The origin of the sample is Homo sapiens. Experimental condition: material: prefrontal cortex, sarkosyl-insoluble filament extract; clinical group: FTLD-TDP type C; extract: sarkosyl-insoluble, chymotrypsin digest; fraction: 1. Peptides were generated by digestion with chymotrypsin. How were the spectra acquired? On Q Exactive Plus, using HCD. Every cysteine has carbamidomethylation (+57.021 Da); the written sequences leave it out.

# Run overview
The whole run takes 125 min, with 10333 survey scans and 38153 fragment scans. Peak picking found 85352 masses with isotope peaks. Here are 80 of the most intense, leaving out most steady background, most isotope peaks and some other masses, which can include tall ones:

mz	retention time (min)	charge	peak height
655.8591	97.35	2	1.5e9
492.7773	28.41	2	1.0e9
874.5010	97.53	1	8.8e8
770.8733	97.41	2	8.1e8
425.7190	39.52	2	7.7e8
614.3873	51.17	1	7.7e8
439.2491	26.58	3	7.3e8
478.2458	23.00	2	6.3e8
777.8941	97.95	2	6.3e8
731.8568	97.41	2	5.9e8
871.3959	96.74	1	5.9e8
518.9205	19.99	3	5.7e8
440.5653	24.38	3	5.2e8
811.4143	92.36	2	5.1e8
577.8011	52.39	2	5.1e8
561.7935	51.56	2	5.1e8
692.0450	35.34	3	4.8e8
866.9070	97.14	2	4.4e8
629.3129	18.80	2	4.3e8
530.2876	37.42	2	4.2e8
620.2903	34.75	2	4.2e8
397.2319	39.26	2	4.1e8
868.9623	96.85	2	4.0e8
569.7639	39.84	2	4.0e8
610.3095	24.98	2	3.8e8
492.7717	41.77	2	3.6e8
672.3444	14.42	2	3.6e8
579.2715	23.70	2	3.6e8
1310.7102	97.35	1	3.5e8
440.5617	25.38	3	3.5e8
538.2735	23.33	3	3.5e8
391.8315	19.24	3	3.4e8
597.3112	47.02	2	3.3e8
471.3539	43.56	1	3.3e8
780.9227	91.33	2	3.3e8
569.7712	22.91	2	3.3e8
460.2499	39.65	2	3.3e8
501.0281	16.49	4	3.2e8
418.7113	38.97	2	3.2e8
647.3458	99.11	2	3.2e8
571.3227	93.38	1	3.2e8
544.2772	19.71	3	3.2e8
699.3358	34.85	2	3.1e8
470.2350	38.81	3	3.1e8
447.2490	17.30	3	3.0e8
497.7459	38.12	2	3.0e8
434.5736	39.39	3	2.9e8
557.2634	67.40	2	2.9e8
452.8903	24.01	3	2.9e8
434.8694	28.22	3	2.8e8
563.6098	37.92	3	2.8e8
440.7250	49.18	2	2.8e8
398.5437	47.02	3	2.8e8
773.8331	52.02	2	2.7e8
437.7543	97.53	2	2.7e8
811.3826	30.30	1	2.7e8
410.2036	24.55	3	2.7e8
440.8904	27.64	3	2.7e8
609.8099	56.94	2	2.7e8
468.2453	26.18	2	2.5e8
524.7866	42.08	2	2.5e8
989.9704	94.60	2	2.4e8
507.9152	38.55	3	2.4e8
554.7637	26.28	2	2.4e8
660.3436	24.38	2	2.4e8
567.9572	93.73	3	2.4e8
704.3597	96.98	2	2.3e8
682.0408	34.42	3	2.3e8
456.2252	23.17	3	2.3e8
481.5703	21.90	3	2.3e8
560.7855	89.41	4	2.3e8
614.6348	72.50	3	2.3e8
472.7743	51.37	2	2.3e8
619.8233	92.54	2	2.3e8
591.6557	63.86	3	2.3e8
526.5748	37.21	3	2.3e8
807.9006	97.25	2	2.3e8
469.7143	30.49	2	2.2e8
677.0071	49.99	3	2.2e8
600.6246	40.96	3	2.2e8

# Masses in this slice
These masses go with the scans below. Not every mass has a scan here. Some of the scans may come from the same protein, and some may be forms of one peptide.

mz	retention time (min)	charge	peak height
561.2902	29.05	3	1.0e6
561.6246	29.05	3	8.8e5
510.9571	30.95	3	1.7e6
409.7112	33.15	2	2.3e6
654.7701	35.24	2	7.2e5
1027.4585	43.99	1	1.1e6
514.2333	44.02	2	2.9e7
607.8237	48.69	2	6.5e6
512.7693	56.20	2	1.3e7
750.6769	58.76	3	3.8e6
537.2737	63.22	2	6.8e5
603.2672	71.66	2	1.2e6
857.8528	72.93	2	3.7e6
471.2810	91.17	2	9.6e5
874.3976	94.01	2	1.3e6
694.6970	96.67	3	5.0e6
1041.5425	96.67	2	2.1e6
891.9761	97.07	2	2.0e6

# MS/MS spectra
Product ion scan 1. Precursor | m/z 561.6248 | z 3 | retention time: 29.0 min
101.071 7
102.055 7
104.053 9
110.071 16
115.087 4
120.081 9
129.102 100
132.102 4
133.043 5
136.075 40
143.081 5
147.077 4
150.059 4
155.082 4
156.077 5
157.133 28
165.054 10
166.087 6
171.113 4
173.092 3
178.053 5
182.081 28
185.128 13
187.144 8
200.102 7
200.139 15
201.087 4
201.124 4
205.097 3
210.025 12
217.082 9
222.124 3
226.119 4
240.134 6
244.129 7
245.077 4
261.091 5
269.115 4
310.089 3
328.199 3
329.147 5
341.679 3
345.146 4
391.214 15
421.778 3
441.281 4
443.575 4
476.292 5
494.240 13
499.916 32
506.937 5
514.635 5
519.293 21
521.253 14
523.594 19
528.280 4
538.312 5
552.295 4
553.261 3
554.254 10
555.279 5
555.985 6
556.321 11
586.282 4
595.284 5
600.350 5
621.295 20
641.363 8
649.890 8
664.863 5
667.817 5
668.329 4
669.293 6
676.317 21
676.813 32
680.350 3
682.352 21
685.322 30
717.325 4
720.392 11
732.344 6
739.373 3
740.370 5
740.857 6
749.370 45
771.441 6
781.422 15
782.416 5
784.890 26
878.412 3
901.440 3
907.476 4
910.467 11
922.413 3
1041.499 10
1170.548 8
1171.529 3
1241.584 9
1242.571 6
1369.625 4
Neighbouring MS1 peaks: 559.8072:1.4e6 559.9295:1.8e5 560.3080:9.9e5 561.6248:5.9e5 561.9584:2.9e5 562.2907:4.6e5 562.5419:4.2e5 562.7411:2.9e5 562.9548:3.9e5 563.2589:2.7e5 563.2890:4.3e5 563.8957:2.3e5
Labelled peaks:
  101.071 immonium Q
  102.055 immonium E
  104.053 immonium M
  136.075 immonium Y
  157.133 a2+
  173.092 internal AE-CO
  182.081 y1+
  185.128 b2+
  200.102 internal QA
  200.139 internal AK
  201.087 internal AE
  217.082 internal ES
  261.091 internal EM
  269.115 y2+
  328.199 internal AKQ
  329.147 internal QAE
  341.679 y5++
  391.214 y6++
  441.281 b4+
  499.916 y12+++
  521.253 y8++
  523.594 y13+++
  554.254 y4+
  555.279 p-H2O+++
  621.295 y10++
  641.363 b6+
  676.317 y11-H2O++
  676.813 y11-NH3++
  682.352 y5+
  685.322 y11++
  740.370 y12-H2O++
  740.857 y12-NH3++
  749.370 y12++
  781.422 y6+
  784.890 y13++
  901.440 b8+
  910.467 y7+
  1041.499 y8+
  1170.548 y9+
  1241.584 y10+
  1369.625 y11+
Putative peptide: LAKQAEMEVKRESY selected as M+1
Posterior probability: 99%
Other candidates: n/a

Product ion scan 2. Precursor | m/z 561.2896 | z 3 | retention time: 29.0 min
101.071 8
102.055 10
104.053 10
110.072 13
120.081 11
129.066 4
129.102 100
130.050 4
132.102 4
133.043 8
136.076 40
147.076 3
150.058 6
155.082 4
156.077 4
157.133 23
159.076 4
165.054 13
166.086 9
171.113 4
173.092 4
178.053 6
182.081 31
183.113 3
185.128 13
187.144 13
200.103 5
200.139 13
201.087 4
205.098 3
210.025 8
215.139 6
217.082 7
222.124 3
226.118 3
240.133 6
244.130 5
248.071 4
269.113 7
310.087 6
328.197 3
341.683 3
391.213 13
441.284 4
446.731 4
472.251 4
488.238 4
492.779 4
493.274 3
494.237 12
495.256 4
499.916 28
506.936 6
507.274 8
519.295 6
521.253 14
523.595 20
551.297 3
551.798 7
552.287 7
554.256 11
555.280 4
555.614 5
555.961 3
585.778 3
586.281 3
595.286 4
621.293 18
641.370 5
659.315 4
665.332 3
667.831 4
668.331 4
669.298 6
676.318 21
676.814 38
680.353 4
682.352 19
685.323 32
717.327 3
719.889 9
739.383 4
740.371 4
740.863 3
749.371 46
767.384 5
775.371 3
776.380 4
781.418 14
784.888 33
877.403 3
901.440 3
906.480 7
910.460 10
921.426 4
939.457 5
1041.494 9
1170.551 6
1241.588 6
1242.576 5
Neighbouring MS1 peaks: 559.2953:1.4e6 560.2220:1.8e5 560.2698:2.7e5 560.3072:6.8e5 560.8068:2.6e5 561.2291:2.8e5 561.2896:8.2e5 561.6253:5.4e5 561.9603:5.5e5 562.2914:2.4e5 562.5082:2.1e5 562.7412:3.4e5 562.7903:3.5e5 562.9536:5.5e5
Labelled peaks:
  101.071 immonium Q
  102.055 immonium E
  104.053 immonium M
  136.076 immonium Y
  157.133 a2+
  173.092 internal AE-CO
  182.081 y1+
  185.128 b2+
  200.103 internal QA
  200.139 internal AK
  201.087 internal AE
  217.082 internal ES
  269.113 y2+
  328.197 internal AKQ
  341.683 y5++
  391.213 y6++
  441.284 b4+
  446.731 y7-H2O++
  499.916 y12+++
  521.253 y8++
  523.595 y13+++
  554.256 y4+
  555.280 p-H2O+++
  555.614 p-NH3+++
  585.778 y9++
  586.281 y9++ isotope
  621.293 y10++
  665.332 y5-NH3+
  676.318 y11-H2O++
  676.814 y11-NH3++
  682.352 y5+
  685.323 y11++
  740.371 y12-H2O++
  740.863 y12-NH3++
  749.371 y12++
  776.380 y13-NH3++
  781.418 y6+
  784.888 y13++
  901.440 b8+
  910.460 y7+
  1041.494 y8+
  1170.551 y9+
  1241.588 y10+
Putative peptide: LAKQAEMEVKRESY
Posterior probability: 99%
Other candidates: n/a

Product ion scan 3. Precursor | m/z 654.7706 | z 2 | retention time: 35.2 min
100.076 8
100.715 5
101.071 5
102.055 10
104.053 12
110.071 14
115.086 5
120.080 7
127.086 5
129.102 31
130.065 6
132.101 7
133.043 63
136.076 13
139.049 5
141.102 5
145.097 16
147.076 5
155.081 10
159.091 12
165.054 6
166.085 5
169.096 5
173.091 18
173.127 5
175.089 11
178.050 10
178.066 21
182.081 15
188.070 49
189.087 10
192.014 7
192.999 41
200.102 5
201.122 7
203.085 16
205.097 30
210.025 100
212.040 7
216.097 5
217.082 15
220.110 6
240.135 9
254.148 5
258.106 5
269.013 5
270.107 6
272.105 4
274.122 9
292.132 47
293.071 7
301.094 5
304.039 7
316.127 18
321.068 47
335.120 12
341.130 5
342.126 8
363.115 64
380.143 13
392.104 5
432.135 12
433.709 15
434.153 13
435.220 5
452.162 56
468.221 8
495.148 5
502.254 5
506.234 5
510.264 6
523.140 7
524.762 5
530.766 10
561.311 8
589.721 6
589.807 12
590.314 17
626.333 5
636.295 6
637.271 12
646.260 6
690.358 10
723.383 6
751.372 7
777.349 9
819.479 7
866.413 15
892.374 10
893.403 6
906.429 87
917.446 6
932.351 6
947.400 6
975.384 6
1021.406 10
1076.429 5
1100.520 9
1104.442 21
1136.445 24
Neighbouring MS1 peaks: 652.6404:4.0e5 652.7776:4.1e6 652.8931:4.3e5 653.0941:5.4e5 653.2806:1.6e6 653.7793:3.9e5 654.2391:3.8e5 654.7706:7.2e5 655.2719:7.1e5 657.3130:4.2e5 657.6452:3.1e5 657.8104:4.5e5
Labelled peaks:
  102.055 immonium E
  145.097 a2+
  155.081 b2-H2O+
  159.091 immonium W
  173.091 b2+
  205.097 y1+
  270.107 b3-H2O+
  316.127 y2-H2O+
  646.260 p-NH3++
  777.349 y6+
  892.374 y7+
  947.400 a9+
  975.384 b9+
  1021.406 y8+
  1104.442 b10+
  1136.445 y9+
Putative peptide: ATDEDDRTAEW
Posterior probability: 90%
Other candidates: n/a

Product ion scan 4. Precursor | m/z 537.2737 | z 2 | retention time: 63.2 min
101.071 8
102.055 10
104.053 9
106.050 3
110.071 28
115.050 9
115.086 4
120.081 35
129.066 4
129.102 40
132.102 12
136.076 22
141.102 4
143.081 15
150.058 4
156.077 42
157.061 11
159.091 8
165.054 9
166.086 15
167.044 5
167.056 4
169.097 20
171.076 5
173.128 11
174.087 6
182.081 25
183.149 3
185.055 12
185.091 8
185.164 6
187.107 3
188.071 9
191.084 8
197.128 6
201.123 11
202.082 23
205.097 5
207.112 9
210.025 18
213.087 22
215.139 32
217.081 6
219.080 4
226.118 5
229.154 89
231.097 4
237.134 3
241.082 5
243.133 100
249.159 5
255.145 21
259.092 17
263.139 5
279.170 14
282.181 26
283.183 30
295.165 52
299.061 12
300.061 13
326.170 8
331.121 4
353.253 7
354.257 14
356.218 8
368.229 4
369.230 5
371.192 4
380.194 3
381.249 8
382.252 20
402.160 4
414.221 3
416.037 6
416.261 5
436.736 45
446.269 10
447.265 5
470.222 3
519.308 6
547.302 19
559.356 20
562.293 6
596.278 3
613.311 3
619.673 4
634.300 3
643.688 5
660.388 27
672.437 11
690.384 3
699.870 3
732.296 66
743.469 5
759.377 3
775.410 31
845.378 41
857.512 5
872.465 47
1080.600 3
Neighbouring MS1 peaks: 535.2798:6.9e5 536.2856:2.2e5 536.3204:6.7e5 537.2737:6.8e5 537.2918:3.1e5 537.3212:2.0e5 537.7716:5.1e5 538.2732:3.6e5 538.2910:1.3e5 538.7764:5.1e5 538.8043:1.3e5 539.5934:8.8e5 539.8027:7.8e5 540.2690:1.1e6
Labelled peaks:
  101.071 immonium Q
  104.053 immonium M
  132.102 y1+
  174.087 a2+
  185.055 b2-NH3+
  202.082 b2+
  243.133 y2-NH3+
  326.170 internal PDL
  416.261 y3+
  436.736 y7++
  547.302 y4+
  613.311 internal PDLMR
  660.388 y5+
  775.410 y6+
  872.465 y7+
Putative peptide: SNPDLMRQL
Posterior probability: 98%
Other candidates: n/a

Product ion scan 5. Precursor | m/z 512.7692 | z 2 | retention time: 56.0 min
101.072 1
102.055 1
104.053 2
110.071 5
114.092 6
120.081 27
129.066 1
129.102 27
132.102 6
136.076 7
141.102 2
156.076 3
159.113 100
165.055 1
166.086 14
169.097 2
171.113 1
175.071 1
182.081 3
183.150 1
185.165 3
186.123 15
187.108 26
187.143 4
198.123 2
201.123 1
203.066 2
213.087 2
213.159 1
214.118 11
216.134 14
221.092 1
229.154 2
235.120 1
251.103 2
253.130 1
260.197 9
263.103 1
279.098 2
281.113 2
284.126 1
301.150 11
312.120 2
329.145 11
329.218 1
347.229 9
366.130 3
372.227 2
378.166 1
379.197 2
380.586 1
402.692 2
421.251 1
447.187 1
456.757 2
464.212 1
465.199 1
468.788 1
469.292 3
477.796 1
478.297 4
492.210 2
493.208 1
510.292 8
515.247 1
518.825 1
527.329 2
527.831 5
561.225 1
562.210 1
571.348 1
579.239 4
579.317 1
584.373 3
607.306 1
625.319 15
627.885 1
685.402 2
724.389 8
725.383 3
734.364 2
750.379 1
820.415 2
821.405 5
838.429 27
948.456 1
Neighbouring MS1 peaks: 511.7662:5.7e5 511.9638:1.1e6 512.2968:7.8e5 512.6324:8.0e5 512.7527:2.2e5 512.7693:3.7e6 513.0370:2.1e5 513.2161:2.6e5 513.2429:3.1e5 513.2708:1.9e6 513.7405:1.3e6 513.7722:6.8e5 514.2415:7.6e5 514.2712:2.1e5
Labelled peaks:
  114.092 y1-H2O+
  132.102 y1+
  136.076 immonium Y
  159.113 a2+
  169.097 b2-H2O+
  186.123 internal VN-CO
  187.108 b2+
  198.123 internal SK-H2O
  214.118 internal VN
  216.134 internal SK
  251.103 internal YS
  260.197 y2+
  279.098 internal DY
  284.126 b3-NH3+
  301.150 b3+
  329.145 internal NVD
  329.218 y3-H2O+
  347.229 y3+
  366.130 internal DYS
  378.166 internal VDY
  379.197 internal YSK
  465.199 internal VDYS
  492.210 internal NVDY
  510.292 y4+
  515.247 b5+
  607.306 y5-H2O+
  625.319 y5+
  724.389 y6+
  820.415 y7-H2O+
  821.405 y7-NH3+
  838.429 y7+
Putative peptide: SVNVDYSKL
Posterior probability: 99%
Other candidates: n/a

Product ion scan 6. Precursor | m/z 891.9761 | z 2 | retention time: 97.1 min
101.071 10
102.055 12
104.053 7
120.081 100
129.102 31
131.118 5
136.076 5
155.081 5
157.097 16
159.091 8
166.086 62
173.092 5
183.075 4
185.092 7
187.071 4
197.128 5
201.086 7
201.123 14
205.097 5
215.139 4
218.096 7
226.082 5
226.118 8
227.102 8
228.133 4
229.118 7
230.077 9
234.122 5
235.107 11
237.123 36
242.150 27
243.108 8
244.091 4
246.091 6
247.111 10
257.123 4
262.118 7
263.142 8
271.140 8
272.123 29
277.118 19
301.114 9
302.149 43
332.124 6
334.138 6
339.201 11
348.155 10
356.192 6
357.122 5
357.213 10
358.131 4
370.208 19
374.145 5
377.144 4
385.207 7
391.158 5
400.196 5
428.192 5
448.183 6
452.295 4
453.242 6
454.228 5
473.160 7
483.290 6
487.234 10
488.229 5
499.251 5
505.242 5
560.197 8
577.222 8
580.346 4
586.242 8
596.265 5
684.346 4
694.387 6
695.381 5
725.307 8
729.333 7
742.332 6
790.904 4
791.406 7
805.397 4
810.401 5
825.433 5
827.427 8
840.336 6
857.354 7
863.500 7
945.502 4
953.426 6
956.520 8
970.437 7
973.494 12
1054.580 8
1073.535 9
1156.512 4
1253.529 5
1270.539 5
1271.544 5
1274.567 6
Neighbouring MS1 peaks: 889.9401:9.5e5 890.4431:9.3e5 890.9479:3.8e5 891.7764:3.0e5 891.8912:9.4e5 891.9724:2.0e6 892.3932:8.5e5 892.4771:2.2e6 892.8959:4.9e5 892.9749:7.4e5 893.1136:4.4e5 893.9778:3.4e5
Labelled peaks:
  101.071 immonium Q
  102.055 immonium E
  104.053 immonium M
  242.150 b2+
  263.142 y2+
  370.208 b3+
  483.290 b4+
  487.234 y4-H2O+
  505.242 y4+
  810.401 b7-NH3+
  827.427 b7+
  956.520 y8+
Putative peptide: LQQITENPQLIQNML
Posterior probability: 90%
Other candidates: n/a

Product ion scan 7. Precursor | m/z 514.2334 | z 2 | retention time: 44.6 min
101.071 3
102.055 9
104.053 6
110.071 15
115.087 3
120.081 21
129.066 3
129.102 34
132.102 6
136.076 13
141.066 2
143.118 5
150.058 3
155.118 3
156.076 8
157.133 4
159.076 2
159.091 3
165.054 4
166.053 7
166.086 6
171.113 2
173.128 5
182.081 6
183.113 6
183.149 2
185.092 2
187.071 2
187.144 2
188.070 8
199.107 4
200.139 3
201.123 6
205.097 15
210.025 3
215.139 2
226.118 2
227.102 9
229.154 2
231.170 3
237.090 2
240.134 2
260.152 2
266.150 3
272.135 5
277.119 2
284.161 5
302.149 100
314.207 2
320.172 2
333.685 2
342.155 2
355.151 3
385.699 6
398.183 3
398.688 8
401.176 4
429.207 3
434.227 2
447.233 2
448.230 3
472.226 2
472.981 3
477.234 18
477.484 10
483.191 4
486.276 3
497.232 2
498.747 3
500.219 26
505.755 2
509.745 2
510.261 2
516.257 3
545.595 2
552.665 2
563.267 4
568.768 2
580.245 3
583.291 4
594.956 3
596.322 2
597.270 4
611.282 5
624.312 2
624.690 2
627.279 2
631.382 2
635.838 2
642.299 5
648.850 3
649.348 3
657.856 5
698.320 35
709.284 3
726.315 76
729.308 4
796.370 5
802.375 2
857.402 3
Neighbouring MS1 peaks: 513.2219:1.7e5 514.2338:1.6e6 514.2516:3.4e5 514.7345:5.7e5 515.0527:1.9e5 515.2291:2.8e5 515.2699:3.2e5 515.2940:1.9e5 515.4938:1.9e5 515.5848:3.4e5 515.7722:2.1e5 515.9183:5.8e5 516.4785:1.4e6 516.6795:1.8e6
Labelled peaks:
  102.055 immonium E
  159.091 immonium W
  205.097 y1+
  272.135 b2+
  302.149 y2+
  355.151 b6-NH3++
  472.226 a4+
  483.191 b4-NH3+
  500.219 b4+
  580.245 b5-NH3+
  597.270 b5+
  698.320 a6+
  709.284 b6-NH3+
  726.315 b6+
Putative peptide: DRNNPEPW
Posterior probability: 99%
Other candidates: n/a

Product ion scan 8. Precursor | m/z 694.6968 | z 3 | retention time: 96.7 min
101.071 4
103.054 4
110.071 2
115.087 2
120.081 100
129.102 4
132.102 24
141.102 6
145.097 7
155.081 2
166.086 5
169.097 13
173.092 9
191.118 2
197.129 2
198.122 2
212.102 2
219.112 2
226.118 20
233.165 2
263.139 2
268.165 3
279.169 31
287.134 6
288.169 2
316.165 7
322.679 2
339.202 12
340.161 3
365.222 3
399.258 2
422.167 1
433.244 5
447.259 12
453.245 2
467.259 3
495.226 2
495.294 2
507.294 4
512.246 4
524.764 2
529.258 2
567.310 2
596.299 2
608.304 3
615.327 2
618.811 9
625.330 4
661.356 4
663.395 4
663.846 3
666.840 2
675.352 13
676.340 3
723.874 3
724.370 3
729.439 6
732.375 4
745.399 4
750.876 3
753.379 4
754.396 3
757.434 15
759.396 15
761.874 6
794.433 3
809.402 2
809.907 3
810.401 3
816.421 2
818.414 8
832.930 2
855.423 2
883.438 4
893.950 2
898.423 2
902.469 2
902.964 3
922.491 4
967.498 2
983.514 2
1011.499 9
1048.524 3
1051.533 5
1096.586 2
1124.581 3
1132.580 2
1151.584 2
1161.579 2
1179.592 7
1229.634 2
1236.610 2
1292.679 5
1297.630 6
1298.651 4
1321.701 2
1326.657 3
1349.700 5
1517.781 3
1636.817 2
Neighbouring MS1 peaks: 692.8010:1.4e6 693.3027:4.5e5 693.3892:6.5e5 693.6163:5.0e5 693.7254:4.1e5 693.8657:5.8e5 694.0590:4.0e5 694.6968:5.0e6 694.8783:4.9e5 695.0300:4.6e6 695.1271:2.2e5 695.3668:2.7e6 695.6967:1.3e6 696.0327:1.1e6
Labelled peaks:
  101.071 immonium Q
  120.081 immonium F
  132.102 y1+
  141.102 internal PA-CO
  145.097 a2+
  155.081 b2-H2O+
  169.097 internal PA
  173.092 b2+
  191.118 internal AF-CO
  198.122 internal PQ-CO
  212.102 internal NP
  219.112 internal AF
  226.118 internal PQ
  279.169 y2+
  287.134 b3+
  316.165 internal PAF
  339.202 internal PQL
  340.161 internal NPQ
  447.259 y4+
  453.245 internal NPQL
  467.259 internal PQLQ
  507.294 internal PQLPA
  512.246 b5+
  596.299 internal PQLQE
  608.304 b6-NH3+
  625.330 b6+
  761.874 b13++
  809.907 b14-NH3++
  818.414 b14++
  893.950 b16-NH3++
  902.469 b16++
  902.964 b16++ isotope
  1297.630 b11+
Putative peptide: TANPQLQEQMRPQLPAFL
Posterior probability: 99%
Other candidates: n/a

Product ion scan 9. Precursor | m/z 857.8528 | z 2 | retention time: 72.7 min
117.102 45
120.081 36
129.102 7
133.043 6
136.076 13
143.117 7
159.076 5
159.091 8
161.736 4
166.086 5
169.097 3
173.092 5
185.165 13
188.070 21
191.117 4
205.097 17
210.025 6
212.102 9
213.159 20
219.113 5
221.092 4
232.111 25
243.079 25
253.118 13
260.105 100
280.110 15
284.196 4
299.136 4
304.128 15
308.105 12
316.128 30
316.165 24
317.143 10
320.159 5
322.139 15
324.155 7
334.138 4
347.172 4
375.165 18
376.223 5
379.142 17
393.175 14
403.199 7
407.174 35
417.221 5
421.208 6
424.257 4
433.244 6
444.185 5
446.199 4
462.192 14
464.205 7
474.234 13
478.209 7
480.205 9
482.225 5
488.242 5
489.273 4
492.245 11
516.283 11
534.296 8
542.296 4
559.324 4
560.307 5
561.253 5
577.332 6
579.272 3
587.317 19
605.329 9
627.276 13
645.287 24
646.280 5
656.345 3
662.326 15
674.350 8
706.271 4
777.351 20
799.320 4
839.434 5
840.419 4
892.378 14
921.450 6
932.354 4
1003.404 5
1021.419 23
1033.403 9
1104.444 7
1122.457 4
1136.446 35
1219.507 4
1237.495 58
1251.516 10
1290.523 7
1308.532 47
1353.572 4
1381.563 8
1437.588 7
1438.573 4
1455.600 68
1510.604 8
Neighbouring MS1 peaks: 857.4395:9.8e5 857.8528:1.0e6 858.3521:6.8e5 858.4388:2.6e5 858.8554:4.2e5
Compared with scan 3, the neutral mass is about 406.16 Da heavier. The peaks in common include that scan's y1+, y6+, y7+, y8+ and y9+. Moved by the same mass: that scan's b9+ to 1381.563 (b12+ here), b10+ to 1510.604 (b13+ here).
Labelled peaks:
  120.081 immonium F
  133.043 immonium C(cam)
  159.091 immonium W
  173.092 internal AT
  191.117 internal FA-CO
  205.097 y1+
  219.113 internal FA
  232.111 a2+
  260.105 b2+
  280.110 internal CF-CO
  308.105 internal CF
  316.128 y2-H2O+
  320.159 internal FAT
  334.138 y2+
  379.142 internal CFA
  407.174 b3+
  478.209 b4+
  561.253 b5-H2O+
  662.326 y5+
  777.351 y6+
  799.320 y13-H2O++
  892.378 y7+
  1003.404 y8-H2O+
  1021.419 y8+
  1136.446 y9+
  1237.495 y10+
  1290.523 y11-H2O+
  1308.532 y11+
  1353.572 a12+
  1381.563 b12+
  1437.588 y12-H2O+
  1438.573 y12-NH3+
  1455.600 y12+
  1510.604 b13+
Putative peptide: VCFATDEDDRTAEW
Posterior probability: 99%
Other candidates: n/a

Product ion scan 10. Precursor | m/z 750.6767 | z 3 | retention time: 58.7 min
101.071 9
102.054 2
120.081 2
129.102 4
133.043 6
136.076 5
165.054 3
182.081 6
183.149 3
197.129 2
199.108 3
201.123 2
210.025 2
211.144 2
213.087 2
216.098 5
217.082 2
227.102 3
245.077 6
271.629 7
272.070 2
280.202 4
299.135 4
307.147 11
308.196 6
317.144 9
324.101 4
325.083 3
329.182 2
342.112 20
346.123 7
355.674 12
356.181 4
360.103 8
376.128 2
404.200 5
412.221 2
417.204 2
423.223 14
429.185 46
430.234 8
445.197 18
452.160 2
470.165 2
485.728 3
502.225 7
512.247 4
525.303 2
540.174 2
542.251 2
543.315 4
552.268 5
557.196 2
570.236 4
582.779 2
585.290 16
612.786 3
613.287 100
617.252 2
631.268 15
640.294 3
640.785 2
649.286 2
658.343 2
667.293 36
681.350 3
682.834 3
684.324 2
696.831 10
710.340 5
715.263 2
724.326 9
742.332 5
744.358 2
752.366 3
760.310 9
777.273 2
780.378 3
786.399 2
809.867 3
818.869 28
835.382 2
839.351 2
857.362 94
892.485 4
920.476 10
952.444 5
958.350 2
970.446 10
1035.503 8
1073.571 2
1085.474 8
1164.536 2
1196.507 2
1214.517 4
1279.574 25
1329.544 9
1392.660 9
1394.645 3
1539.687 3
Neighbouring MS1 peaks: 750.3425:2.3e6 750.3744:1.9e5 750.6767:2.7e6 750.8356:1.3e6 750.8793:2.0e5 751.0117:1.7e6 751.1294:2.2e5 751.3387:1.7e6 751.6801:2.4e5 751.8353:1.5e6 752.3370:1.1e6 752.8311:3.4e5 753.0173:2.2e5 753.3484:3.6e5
Labelled peaks:
  101.071 immonium Q
  102.054 immonium E
  133.043 immonium C(cam)
  183.149 internal PI-CO
  199.108 internal PE-CO
  211.144 internal PI
  213.087 internal PD
  217.082 internal DE-CO
  227.102 internal PE
  245.077 internal DE
  271.629 b4++
  307.147 b5++
  308.196 internal PPI
  346.123 y3+
  355.674 b6++
  360.103 internal DED
  404.200 b7++
  417.204 a3+
  423.223 internal PPID
  429.185 y7++
  445.197 b3+
  485.728 y8++
  502.225 y4+
  512.247 internal PEER
  542.251 b4+
  552.268 internal PPIDE
  582.779 b10++
  585.290 a5+
  613.287 b5+
  631.268 y5+
  640.294 b11++
  667.293 internal PPIDED
  696.831 b12++
  710.340 b6+
  724.326 internal PEERPD
  760.310 y6+
  818.869 y14++
  839.351 y7-H2O+
  857.362 y7+
  892.485 a8+
  920.476 b8+
  952.444 b16++
  970.446 y8+
  1035.503 b9+
  1085.474 y9+
  1164.536 b10+
  1196.507 y10-H2O+
  1214.517 y10+
  1279.574 b11+
  1329.544 y11+
  1392.660 b12+
  1539.687 y13+
Putative peptide: RCQPAPPIDEDLPEERPDD selected as M+1
Posterior probability: 99%
Other candidates: n/a

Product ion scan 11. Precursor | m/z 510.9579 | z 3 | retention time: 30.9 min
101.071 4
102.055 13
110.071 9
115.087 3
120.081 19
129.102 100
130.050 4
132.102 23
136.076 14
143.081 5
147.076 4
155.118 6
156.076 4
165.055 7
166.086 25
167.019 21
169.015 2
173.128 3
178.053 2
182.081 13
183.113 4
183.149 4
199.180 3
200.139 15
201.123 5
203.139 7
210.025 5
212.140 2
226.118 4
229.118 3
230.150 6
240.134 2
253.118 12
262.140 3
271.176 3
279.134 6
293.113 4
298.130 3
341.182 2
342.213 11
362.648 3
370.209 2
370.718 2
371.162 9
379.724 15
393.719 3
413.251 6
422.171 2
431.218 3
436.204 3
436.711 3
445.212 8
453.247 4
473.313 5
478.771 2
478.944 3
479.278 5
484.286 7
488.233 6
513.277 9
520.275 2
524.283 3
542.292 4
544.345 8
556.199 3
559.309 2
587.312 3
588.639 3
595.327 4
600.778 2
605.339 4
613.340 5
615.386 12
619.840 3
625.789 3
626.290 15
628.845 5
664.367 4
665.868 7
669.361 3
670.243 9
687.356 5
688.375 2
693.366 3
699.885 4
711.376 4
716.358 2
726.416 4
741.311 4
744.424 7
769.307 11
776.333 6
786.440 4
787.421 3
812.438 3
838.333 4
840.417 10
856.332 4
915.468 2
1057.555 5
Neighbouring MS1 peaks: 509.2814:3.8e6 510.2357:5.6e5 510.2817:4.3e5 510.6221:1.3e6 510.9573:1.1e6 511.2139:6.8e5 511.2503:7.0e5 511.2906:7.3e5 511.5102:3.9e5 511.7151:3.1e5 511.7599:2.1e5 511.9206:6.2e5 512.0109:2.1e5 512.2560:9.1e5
Labelled peaks:
  102.055 immonium E
  132.102 y1+
  183.113 b2-NH3+
  200.139 b2+
  203.139 y2+
  271.176 internal AAK
  342.213 internal AAKA
  393.719 b7++
  413.251 y9-H2O++
  473.313 y5+
  488.233 internal TKEE
  520.275 b10-H2O++
  542.292 y11-H2O++
  544.345 y6+
  615.386 y7+
  619.840 b12-H2O++
  628.845 b12++
  664.367 b13++
  665.868 y13++
  669.361 b6-H2O+
  687.356 b6+
  699.885 b14++
  726.416 y8-H2O+
  744.424 y8+
  786.440 b7+
  915.468 b8+
  1057.555 b10+
Putative peptide: AKTKEEVEAAKAAAL selected as M+1
Posterior probability: 99%
Other candidates: n/a

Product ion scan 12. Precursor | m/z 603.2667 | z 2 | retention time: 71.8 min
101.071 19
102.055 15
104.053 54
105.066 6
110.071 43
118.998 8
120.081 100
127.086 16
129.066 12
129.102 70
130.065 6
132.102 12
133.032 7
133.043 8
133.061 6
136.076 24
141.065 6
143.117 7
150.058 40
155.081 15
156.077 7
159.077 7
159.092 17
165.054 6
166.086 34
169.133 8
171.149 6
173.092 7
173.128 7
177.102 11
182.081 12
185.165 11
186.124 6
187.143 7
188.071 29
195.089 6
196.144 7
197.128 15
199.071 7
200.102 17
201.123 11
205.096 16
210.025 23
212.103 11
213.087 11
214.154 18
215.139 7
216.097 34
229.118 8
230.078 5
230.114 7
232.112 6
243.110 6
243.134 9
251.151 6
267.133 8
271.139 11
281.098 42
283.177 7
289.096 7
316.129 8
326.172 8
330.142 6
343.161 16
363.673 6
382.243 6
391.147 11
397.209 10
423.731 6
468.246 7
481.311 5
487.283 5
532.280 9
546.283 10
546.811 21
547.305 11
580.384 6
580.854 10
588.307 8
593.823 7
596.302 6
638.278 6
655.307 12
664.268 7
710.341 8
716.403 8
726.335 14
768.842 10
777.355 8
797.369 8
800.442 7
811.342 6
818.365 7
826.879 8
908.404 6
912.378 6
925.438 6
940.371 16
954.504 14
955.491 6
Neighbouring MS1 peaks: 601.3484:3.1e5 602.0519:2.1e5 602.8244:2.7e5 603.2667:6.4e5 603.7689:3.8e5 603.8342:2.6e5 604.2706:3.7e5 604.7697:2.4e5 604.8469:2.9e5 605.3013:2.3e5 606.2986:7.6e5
Labelled peaks:
  101.071 immonium Q
  104.053 immonium M
  150.058 y1+
  199.071 b2-NH3+
  216.097 b2+
  281.098 y2+
  330.142 b3+
  391.147 y3-H2O+
  638.278 b6-NH3+
  655.307 b6+
  726.335 b7+
  797.369 b8+
  908.404 b9-NH3+
  925.438 b9+
Putative peptide: SQNPDLAAQMM
Posterior probability: 99%
Other candidates: n/a

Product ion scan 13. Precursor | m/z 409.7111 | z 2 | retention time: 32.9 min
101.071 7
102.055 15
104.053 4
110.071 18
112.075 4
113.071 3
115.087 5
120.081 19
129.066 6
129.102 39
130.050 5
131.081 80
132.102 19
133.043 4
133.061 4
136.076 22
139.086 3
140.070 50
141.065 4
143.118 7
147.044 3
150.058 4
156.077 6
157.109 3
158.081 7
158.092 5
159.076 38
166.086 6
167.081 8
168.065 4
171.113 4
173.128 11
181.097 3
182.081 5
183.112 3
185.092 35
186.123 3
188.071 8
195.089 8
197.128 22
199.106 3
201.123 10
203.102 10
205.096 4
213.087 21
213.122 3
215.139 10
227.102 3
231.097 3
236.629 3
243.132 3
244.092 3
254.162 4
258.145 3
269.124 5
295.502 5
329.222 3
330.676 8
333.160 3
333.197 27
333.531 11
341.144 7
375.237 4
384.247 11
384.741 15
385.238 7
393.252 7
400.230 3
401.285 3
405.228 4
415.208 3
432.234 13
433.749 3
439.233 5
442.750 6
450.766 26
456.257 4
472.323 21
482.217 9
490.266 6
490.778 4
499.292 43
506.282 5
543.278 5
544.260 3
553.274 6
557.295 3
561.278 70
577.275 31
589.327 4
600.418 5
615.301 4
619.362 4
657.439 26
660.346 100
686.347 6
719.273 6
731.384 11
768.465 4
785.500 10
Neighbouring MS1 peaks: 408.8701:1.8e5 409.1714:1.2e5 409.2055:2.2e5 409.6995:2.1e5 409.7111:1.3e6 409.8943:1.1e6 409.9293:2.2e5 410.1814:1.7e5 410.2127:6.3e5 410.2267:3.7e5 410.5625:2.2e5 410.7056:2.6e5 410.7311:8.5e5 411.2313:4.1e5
Labelled peaks:
  102.055 immonium E
  131.081 a2+
  141.065 b2-H2O+
  159.076 b2+
  205.096 y1+
  258.145 b3+
  330.676 y5++
  415.208 y3-NH3+
  432.234 y3+
  456.257 internal AVER
  561.278 y4+
  660.346 y5+
  731.384 y6+
Putative peptide: SAVERAW
Posterior probability: 99%
Other candidates: n/a
Further peaks fit a co-eluting peptide: ETPDQGKARLL, charge 3, m/z 409.89; its peaks: y1+ 132.102, b2+ 231.097, y3+ 401.285, y4+ 472.323, y5+ 600.418, y6+ 657.439, y7+ 785.500

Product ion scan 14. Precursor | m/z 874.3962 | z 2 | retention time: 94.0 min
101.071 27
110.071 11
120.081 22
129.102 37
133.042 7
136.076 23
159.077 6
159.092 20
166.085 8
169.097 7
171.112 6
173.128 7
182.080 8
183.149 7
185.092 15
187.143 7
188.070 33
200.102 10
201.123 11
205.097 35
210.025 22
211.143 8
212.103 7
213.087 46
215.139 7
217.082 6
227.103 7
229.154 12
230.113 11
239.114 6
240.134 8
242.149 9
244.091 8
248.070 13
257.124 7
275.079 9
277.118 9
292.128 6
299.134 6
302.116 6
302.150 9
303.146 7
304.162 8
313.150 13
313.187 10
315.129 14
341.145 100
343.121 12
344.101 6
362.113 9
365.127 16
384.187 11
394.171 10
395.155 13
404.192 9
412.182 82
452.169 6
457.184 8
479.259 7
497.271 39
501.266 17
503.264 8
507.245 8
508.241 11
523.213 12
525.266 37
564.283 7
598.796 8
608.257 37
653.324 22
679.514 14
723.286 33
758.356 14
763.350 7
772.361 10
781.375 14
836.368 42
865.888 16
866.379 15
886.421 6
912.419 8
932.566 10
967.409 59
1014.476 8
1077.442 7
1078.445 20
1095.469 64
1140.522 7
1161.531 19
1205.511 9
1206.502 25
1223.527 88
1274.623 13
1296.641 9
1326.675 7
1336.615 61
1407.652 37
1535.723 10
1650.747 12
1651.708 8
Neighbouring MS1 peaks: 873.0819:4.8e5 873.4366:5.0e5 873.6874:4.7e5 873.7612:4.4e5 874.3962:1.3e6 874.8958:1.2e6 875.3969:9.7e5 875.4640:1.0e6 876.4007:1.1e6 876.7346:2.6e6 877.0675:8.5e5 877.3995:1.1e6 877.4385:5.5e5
Labelled peaks:
  101.071 immonium Q
  133.042 immonium C(cam)
  159.092 immonium W
  185.092 a2+
  200.102 internal QA
  205.097 y1+
  213.087 b2+
  242.149 internal LQ
  244.091 internal DQ
  248.070 internal SC
  257.124 internal QQ
  313.150 a3+
  313.187 internal QAL
  315.129 internal DQA
  341.145 b3+
  365.127 y2+
  384.187 a4+
  394.171 b4-H2O+
  395.155 b4-NH3+
  412.182 b4+
  497.271 a5+
  508.241 b5-NH3+
  525.266 b5+
  608.257 y4+
  653.324 b6+
  723.286 y5+
  763.350 b13-H2O++
  772.361 b13++
  781.375 b7+
  836.368 y6+
  865.888 p-NH3++
  912.419 b8+
  967.409 y7+
  1078.445 y8-NH3+
  1095.469 y8+
  1140.522 b10+
  1205.511 y9-H2O+
  1206.502 y9-NH3+
  1223.527 y9+
  1296.641 b11+
  1336.615 y10+
  1407.652 y11+
  1535.723 y12+
  1650.747 y13+
Putative peptide: PDQALQQMLDRSCW
Posterior probability: 99%
Other candidates: n/a

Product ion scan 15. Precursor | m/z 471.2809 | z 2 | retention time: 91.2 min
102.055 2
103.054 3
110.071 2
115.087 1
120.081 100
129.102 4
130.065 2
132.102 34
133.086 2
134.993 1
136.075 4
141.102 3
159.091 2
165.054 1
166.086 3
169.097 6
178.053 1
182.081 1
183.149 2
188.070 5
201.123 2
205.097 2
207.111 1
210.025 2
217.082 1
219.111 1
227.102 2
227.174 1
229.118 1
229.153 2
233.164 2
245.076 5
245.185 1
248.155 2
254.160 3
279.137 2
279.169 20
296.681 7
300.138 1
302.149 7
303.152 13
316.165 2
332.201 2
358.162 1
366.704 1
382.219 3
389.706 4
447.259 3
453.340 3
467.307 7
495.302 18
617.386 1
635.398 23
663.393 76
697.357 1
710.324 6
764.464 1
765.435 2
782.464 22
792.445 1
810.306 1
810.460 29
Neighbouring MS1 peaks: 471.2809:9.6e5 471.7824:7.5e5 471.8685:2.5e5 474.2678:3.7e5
Relative to scan 8, the neutral mass is about 1140.52 Da lighter. Recurring here: that scan's y1+, y2+ and y4+. Moved by the same mass, divided by the ion's charge: that scan's b14++ to 248.155 (b4++ here), b16++ to 332.201 (b6++ here).
Labelled peaks:
  120.081 immonium F
  132.102 y1+
  141.102 internal PA-CO
  169.097 internal PA
  219.111 internal AF
  248.155 b4++
  254.160 b2+
  279.169 y2+
  296.681 b5++
  316.165 internal PAF
  332.201 b6++
  382.219 b3+
  447.259 y4+
  467.307 a4+
  495.302 b4+
  635.398 a6+
  663.393 b6+
  782.464 a7+
  792.445 b7-H2O+
  810.460 b7+
Putative peptide: RPQLPAFL
Posterior probability: 99%
Other candidates: n/a

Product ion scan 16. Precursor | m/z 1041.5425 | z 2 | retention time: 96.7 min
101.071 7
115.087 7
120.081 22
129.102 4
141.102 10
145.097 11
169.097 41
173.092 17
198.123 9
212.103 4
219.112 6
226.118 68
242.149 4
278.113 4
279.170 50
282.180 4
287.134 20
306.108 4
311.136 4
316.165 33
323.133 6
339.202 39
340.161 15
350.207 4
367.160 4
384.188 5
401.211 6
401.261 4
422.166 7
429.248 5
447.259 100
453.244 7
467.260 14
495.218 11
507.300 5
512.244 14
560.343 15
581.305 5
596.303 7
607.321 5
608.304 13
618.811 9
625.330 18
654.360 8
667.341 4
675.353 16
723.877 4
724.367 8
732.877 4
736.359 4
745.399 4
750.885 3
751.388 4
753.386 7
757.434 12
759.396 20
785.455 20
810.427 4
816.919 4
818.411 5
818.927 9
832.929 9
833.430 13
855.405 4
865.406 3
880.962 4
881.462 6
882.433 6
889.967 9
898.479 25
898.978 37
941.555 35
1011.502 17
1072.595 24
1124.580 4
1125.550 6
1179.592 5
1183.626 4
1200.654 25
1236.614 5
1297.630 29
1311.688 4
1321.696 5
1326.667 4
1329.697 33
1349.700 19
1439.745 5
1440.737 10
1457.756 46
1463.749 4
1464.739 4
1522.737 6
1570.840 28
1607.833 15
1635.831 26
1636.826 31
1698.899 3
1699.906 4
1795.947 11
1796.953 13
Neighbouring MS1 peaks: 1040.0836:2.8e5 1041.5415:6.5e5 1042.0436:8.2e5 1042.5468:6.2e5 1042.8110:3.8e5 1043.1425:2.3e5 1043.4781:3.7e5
Same neutral mass as scan 8, in a different charge state and at about the same time. The peaks in common include that scan's b2+, b3+, b5+, b6+, b11+, b14++, y2+ and y4+.
Labelled peaks:
  101.071 immonium Q
  120.081 immonium F
  141.102 internal PA-CO
  145.097 a2+
  169.097 internal PA
  173.092 b2+
  198.123 internal PQ-CO
  212.103 internal NP
  219.112 internal AF
  226.118 internal PQ
  242.149 internal QL
  279.170 y2+
  282.180 internal LPA
  287.134 b3+
  316.165 internal PAF
  339.202 internal PQL
  340.161 internal NPQ
  350.207 y3+
  367.160 b4-NH3+
  384.188 b4+
  429.248 y4-H2O+
  447.259 y4+
  453.244 internal NPQL
  467.260 internal PQLQ
  495.218 b5-NH3+
  512.244 b5+
  560.343 y5+
  596.303 internal PQLQE
  607.321 b6-H2O+
  608.304 b6-NH3+
  625.330 b6+
  654.360 internal PQLPAF
  724.367 internal PQLQEQ
  736.359 b7-NH3+
  753.386 b7+
  785.455 y7+
  818.411 b14++
  865.406 b8-NH3+
  882.433 b8+
  889.967 y15-NH3++
  898.479 y15++
  898.978 y15++ isotope
  941.555 y8+
  1072.595 y9+
  1183.626 y10-NH3+
  1200.654 y10+
  1297.630 b11+
  1311.688 y11-H2O+
  1329.697 y11+
  1439.745 y12-H2O+
  1440.737 y12-NH3+
  1457.756 y12+
  1522.737 b13+
  1570.840 y13+
  1607.833 a14+
  1635.831 b14+
  1636.826 b14+ isotope
  1698.899 y14+
  1699.906 y14+ isotope
  1795.947 y15+
  1796.953 y15+ isotope
Putative peptide: TANPQLQEQMRPQLPAFL
Posterior probability: 99%
Other candidates: n/a

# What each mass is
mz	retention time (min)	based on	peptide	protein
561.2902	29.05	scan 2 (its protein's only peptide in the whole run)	LAKQAEMEVKRESY	UBXN4 (rests on one peptide)
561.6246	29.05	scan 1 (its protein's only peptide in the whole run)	LAKQAEMEVKRESY selected as M+1	UBXN4 (rests on one peptide)
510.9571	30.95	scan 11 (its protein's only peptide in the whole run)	AKTKEEVEAAKAAAL selected as M+1	UBXN4 (rests on one peptide)
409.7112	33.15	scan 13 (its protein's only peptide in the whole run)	SAVERAW	ADORA1 (rests on one peptide)
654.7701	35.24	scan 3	ATDEDDRTAEW	MARCHF5
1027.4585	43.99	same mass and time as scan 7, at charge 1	DRNNPEPW	NDUFA4
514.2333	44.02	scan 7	DRNNPEPW	NDUFA4
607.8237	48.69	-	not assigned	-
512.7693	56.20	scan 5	SVNVDYSKL	NDUFA4
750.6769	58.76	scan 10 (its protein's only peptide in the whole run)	RCQPAPPIDEDLPEERPDD selected as M+1	ADORA1 (rests on one peptide)
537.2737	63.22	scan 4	SNPDLMRQL	UBQLN2 (or a close relative)
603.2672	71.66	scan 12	SQNPDLAAQMM	UBQLN2 (or a close relative)
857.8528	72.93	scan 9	VCFATDEDDRTAEW	MARCHF5
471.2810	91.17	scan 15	RPQLPAFL	UBQLN2
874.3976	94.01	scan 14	PDQALQQMLDRSCW	MARCHF5
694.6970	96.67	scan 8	TANPQLQEQMRPQLPAFL	UBQLN2
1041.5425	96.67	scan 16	TANPQLQEQMRPQLPAFL	UBQLN2
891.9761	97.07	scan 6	LQQITENPQLIQNML	UBQLN2

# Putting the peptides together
- Scans 1, 2 and 11: 2 peptides of UBX domain-containing protein 4 (UBXN4, Q92575). These scans cover residues 284-312 of its 508 residues.
- Scans 3, 9 and 14: 3 peptides of E3 ubiquitin-protein ligase MARCHF5 (MARCHF5, Q9NX47). These scans cover residues 2-29 of its 278 residues.
- Scans 4, 6, 8, 12, 15 and 16: 5 peptides of Ubiquilin-2 (UBQLN2, Q9UHD9). These scans cover residues 196-204, 373-387, 400-410 and 417-434 of its 624 residues. 2 of the peptides could also come from a close relative.
- Scans 5 and 7: 2 peptides of Cytochrome c oxidase subunit NDUFA4 (NDUFA4, O00483). These scans cover residues 46-53 and 66-74 of its 81 residues.
- Scans 10 and 13: 2 peptides of Adenosine receptor A1 (ADORA1, P30542). These scans cover residues 150-156 and 308-326 of its 326 residues.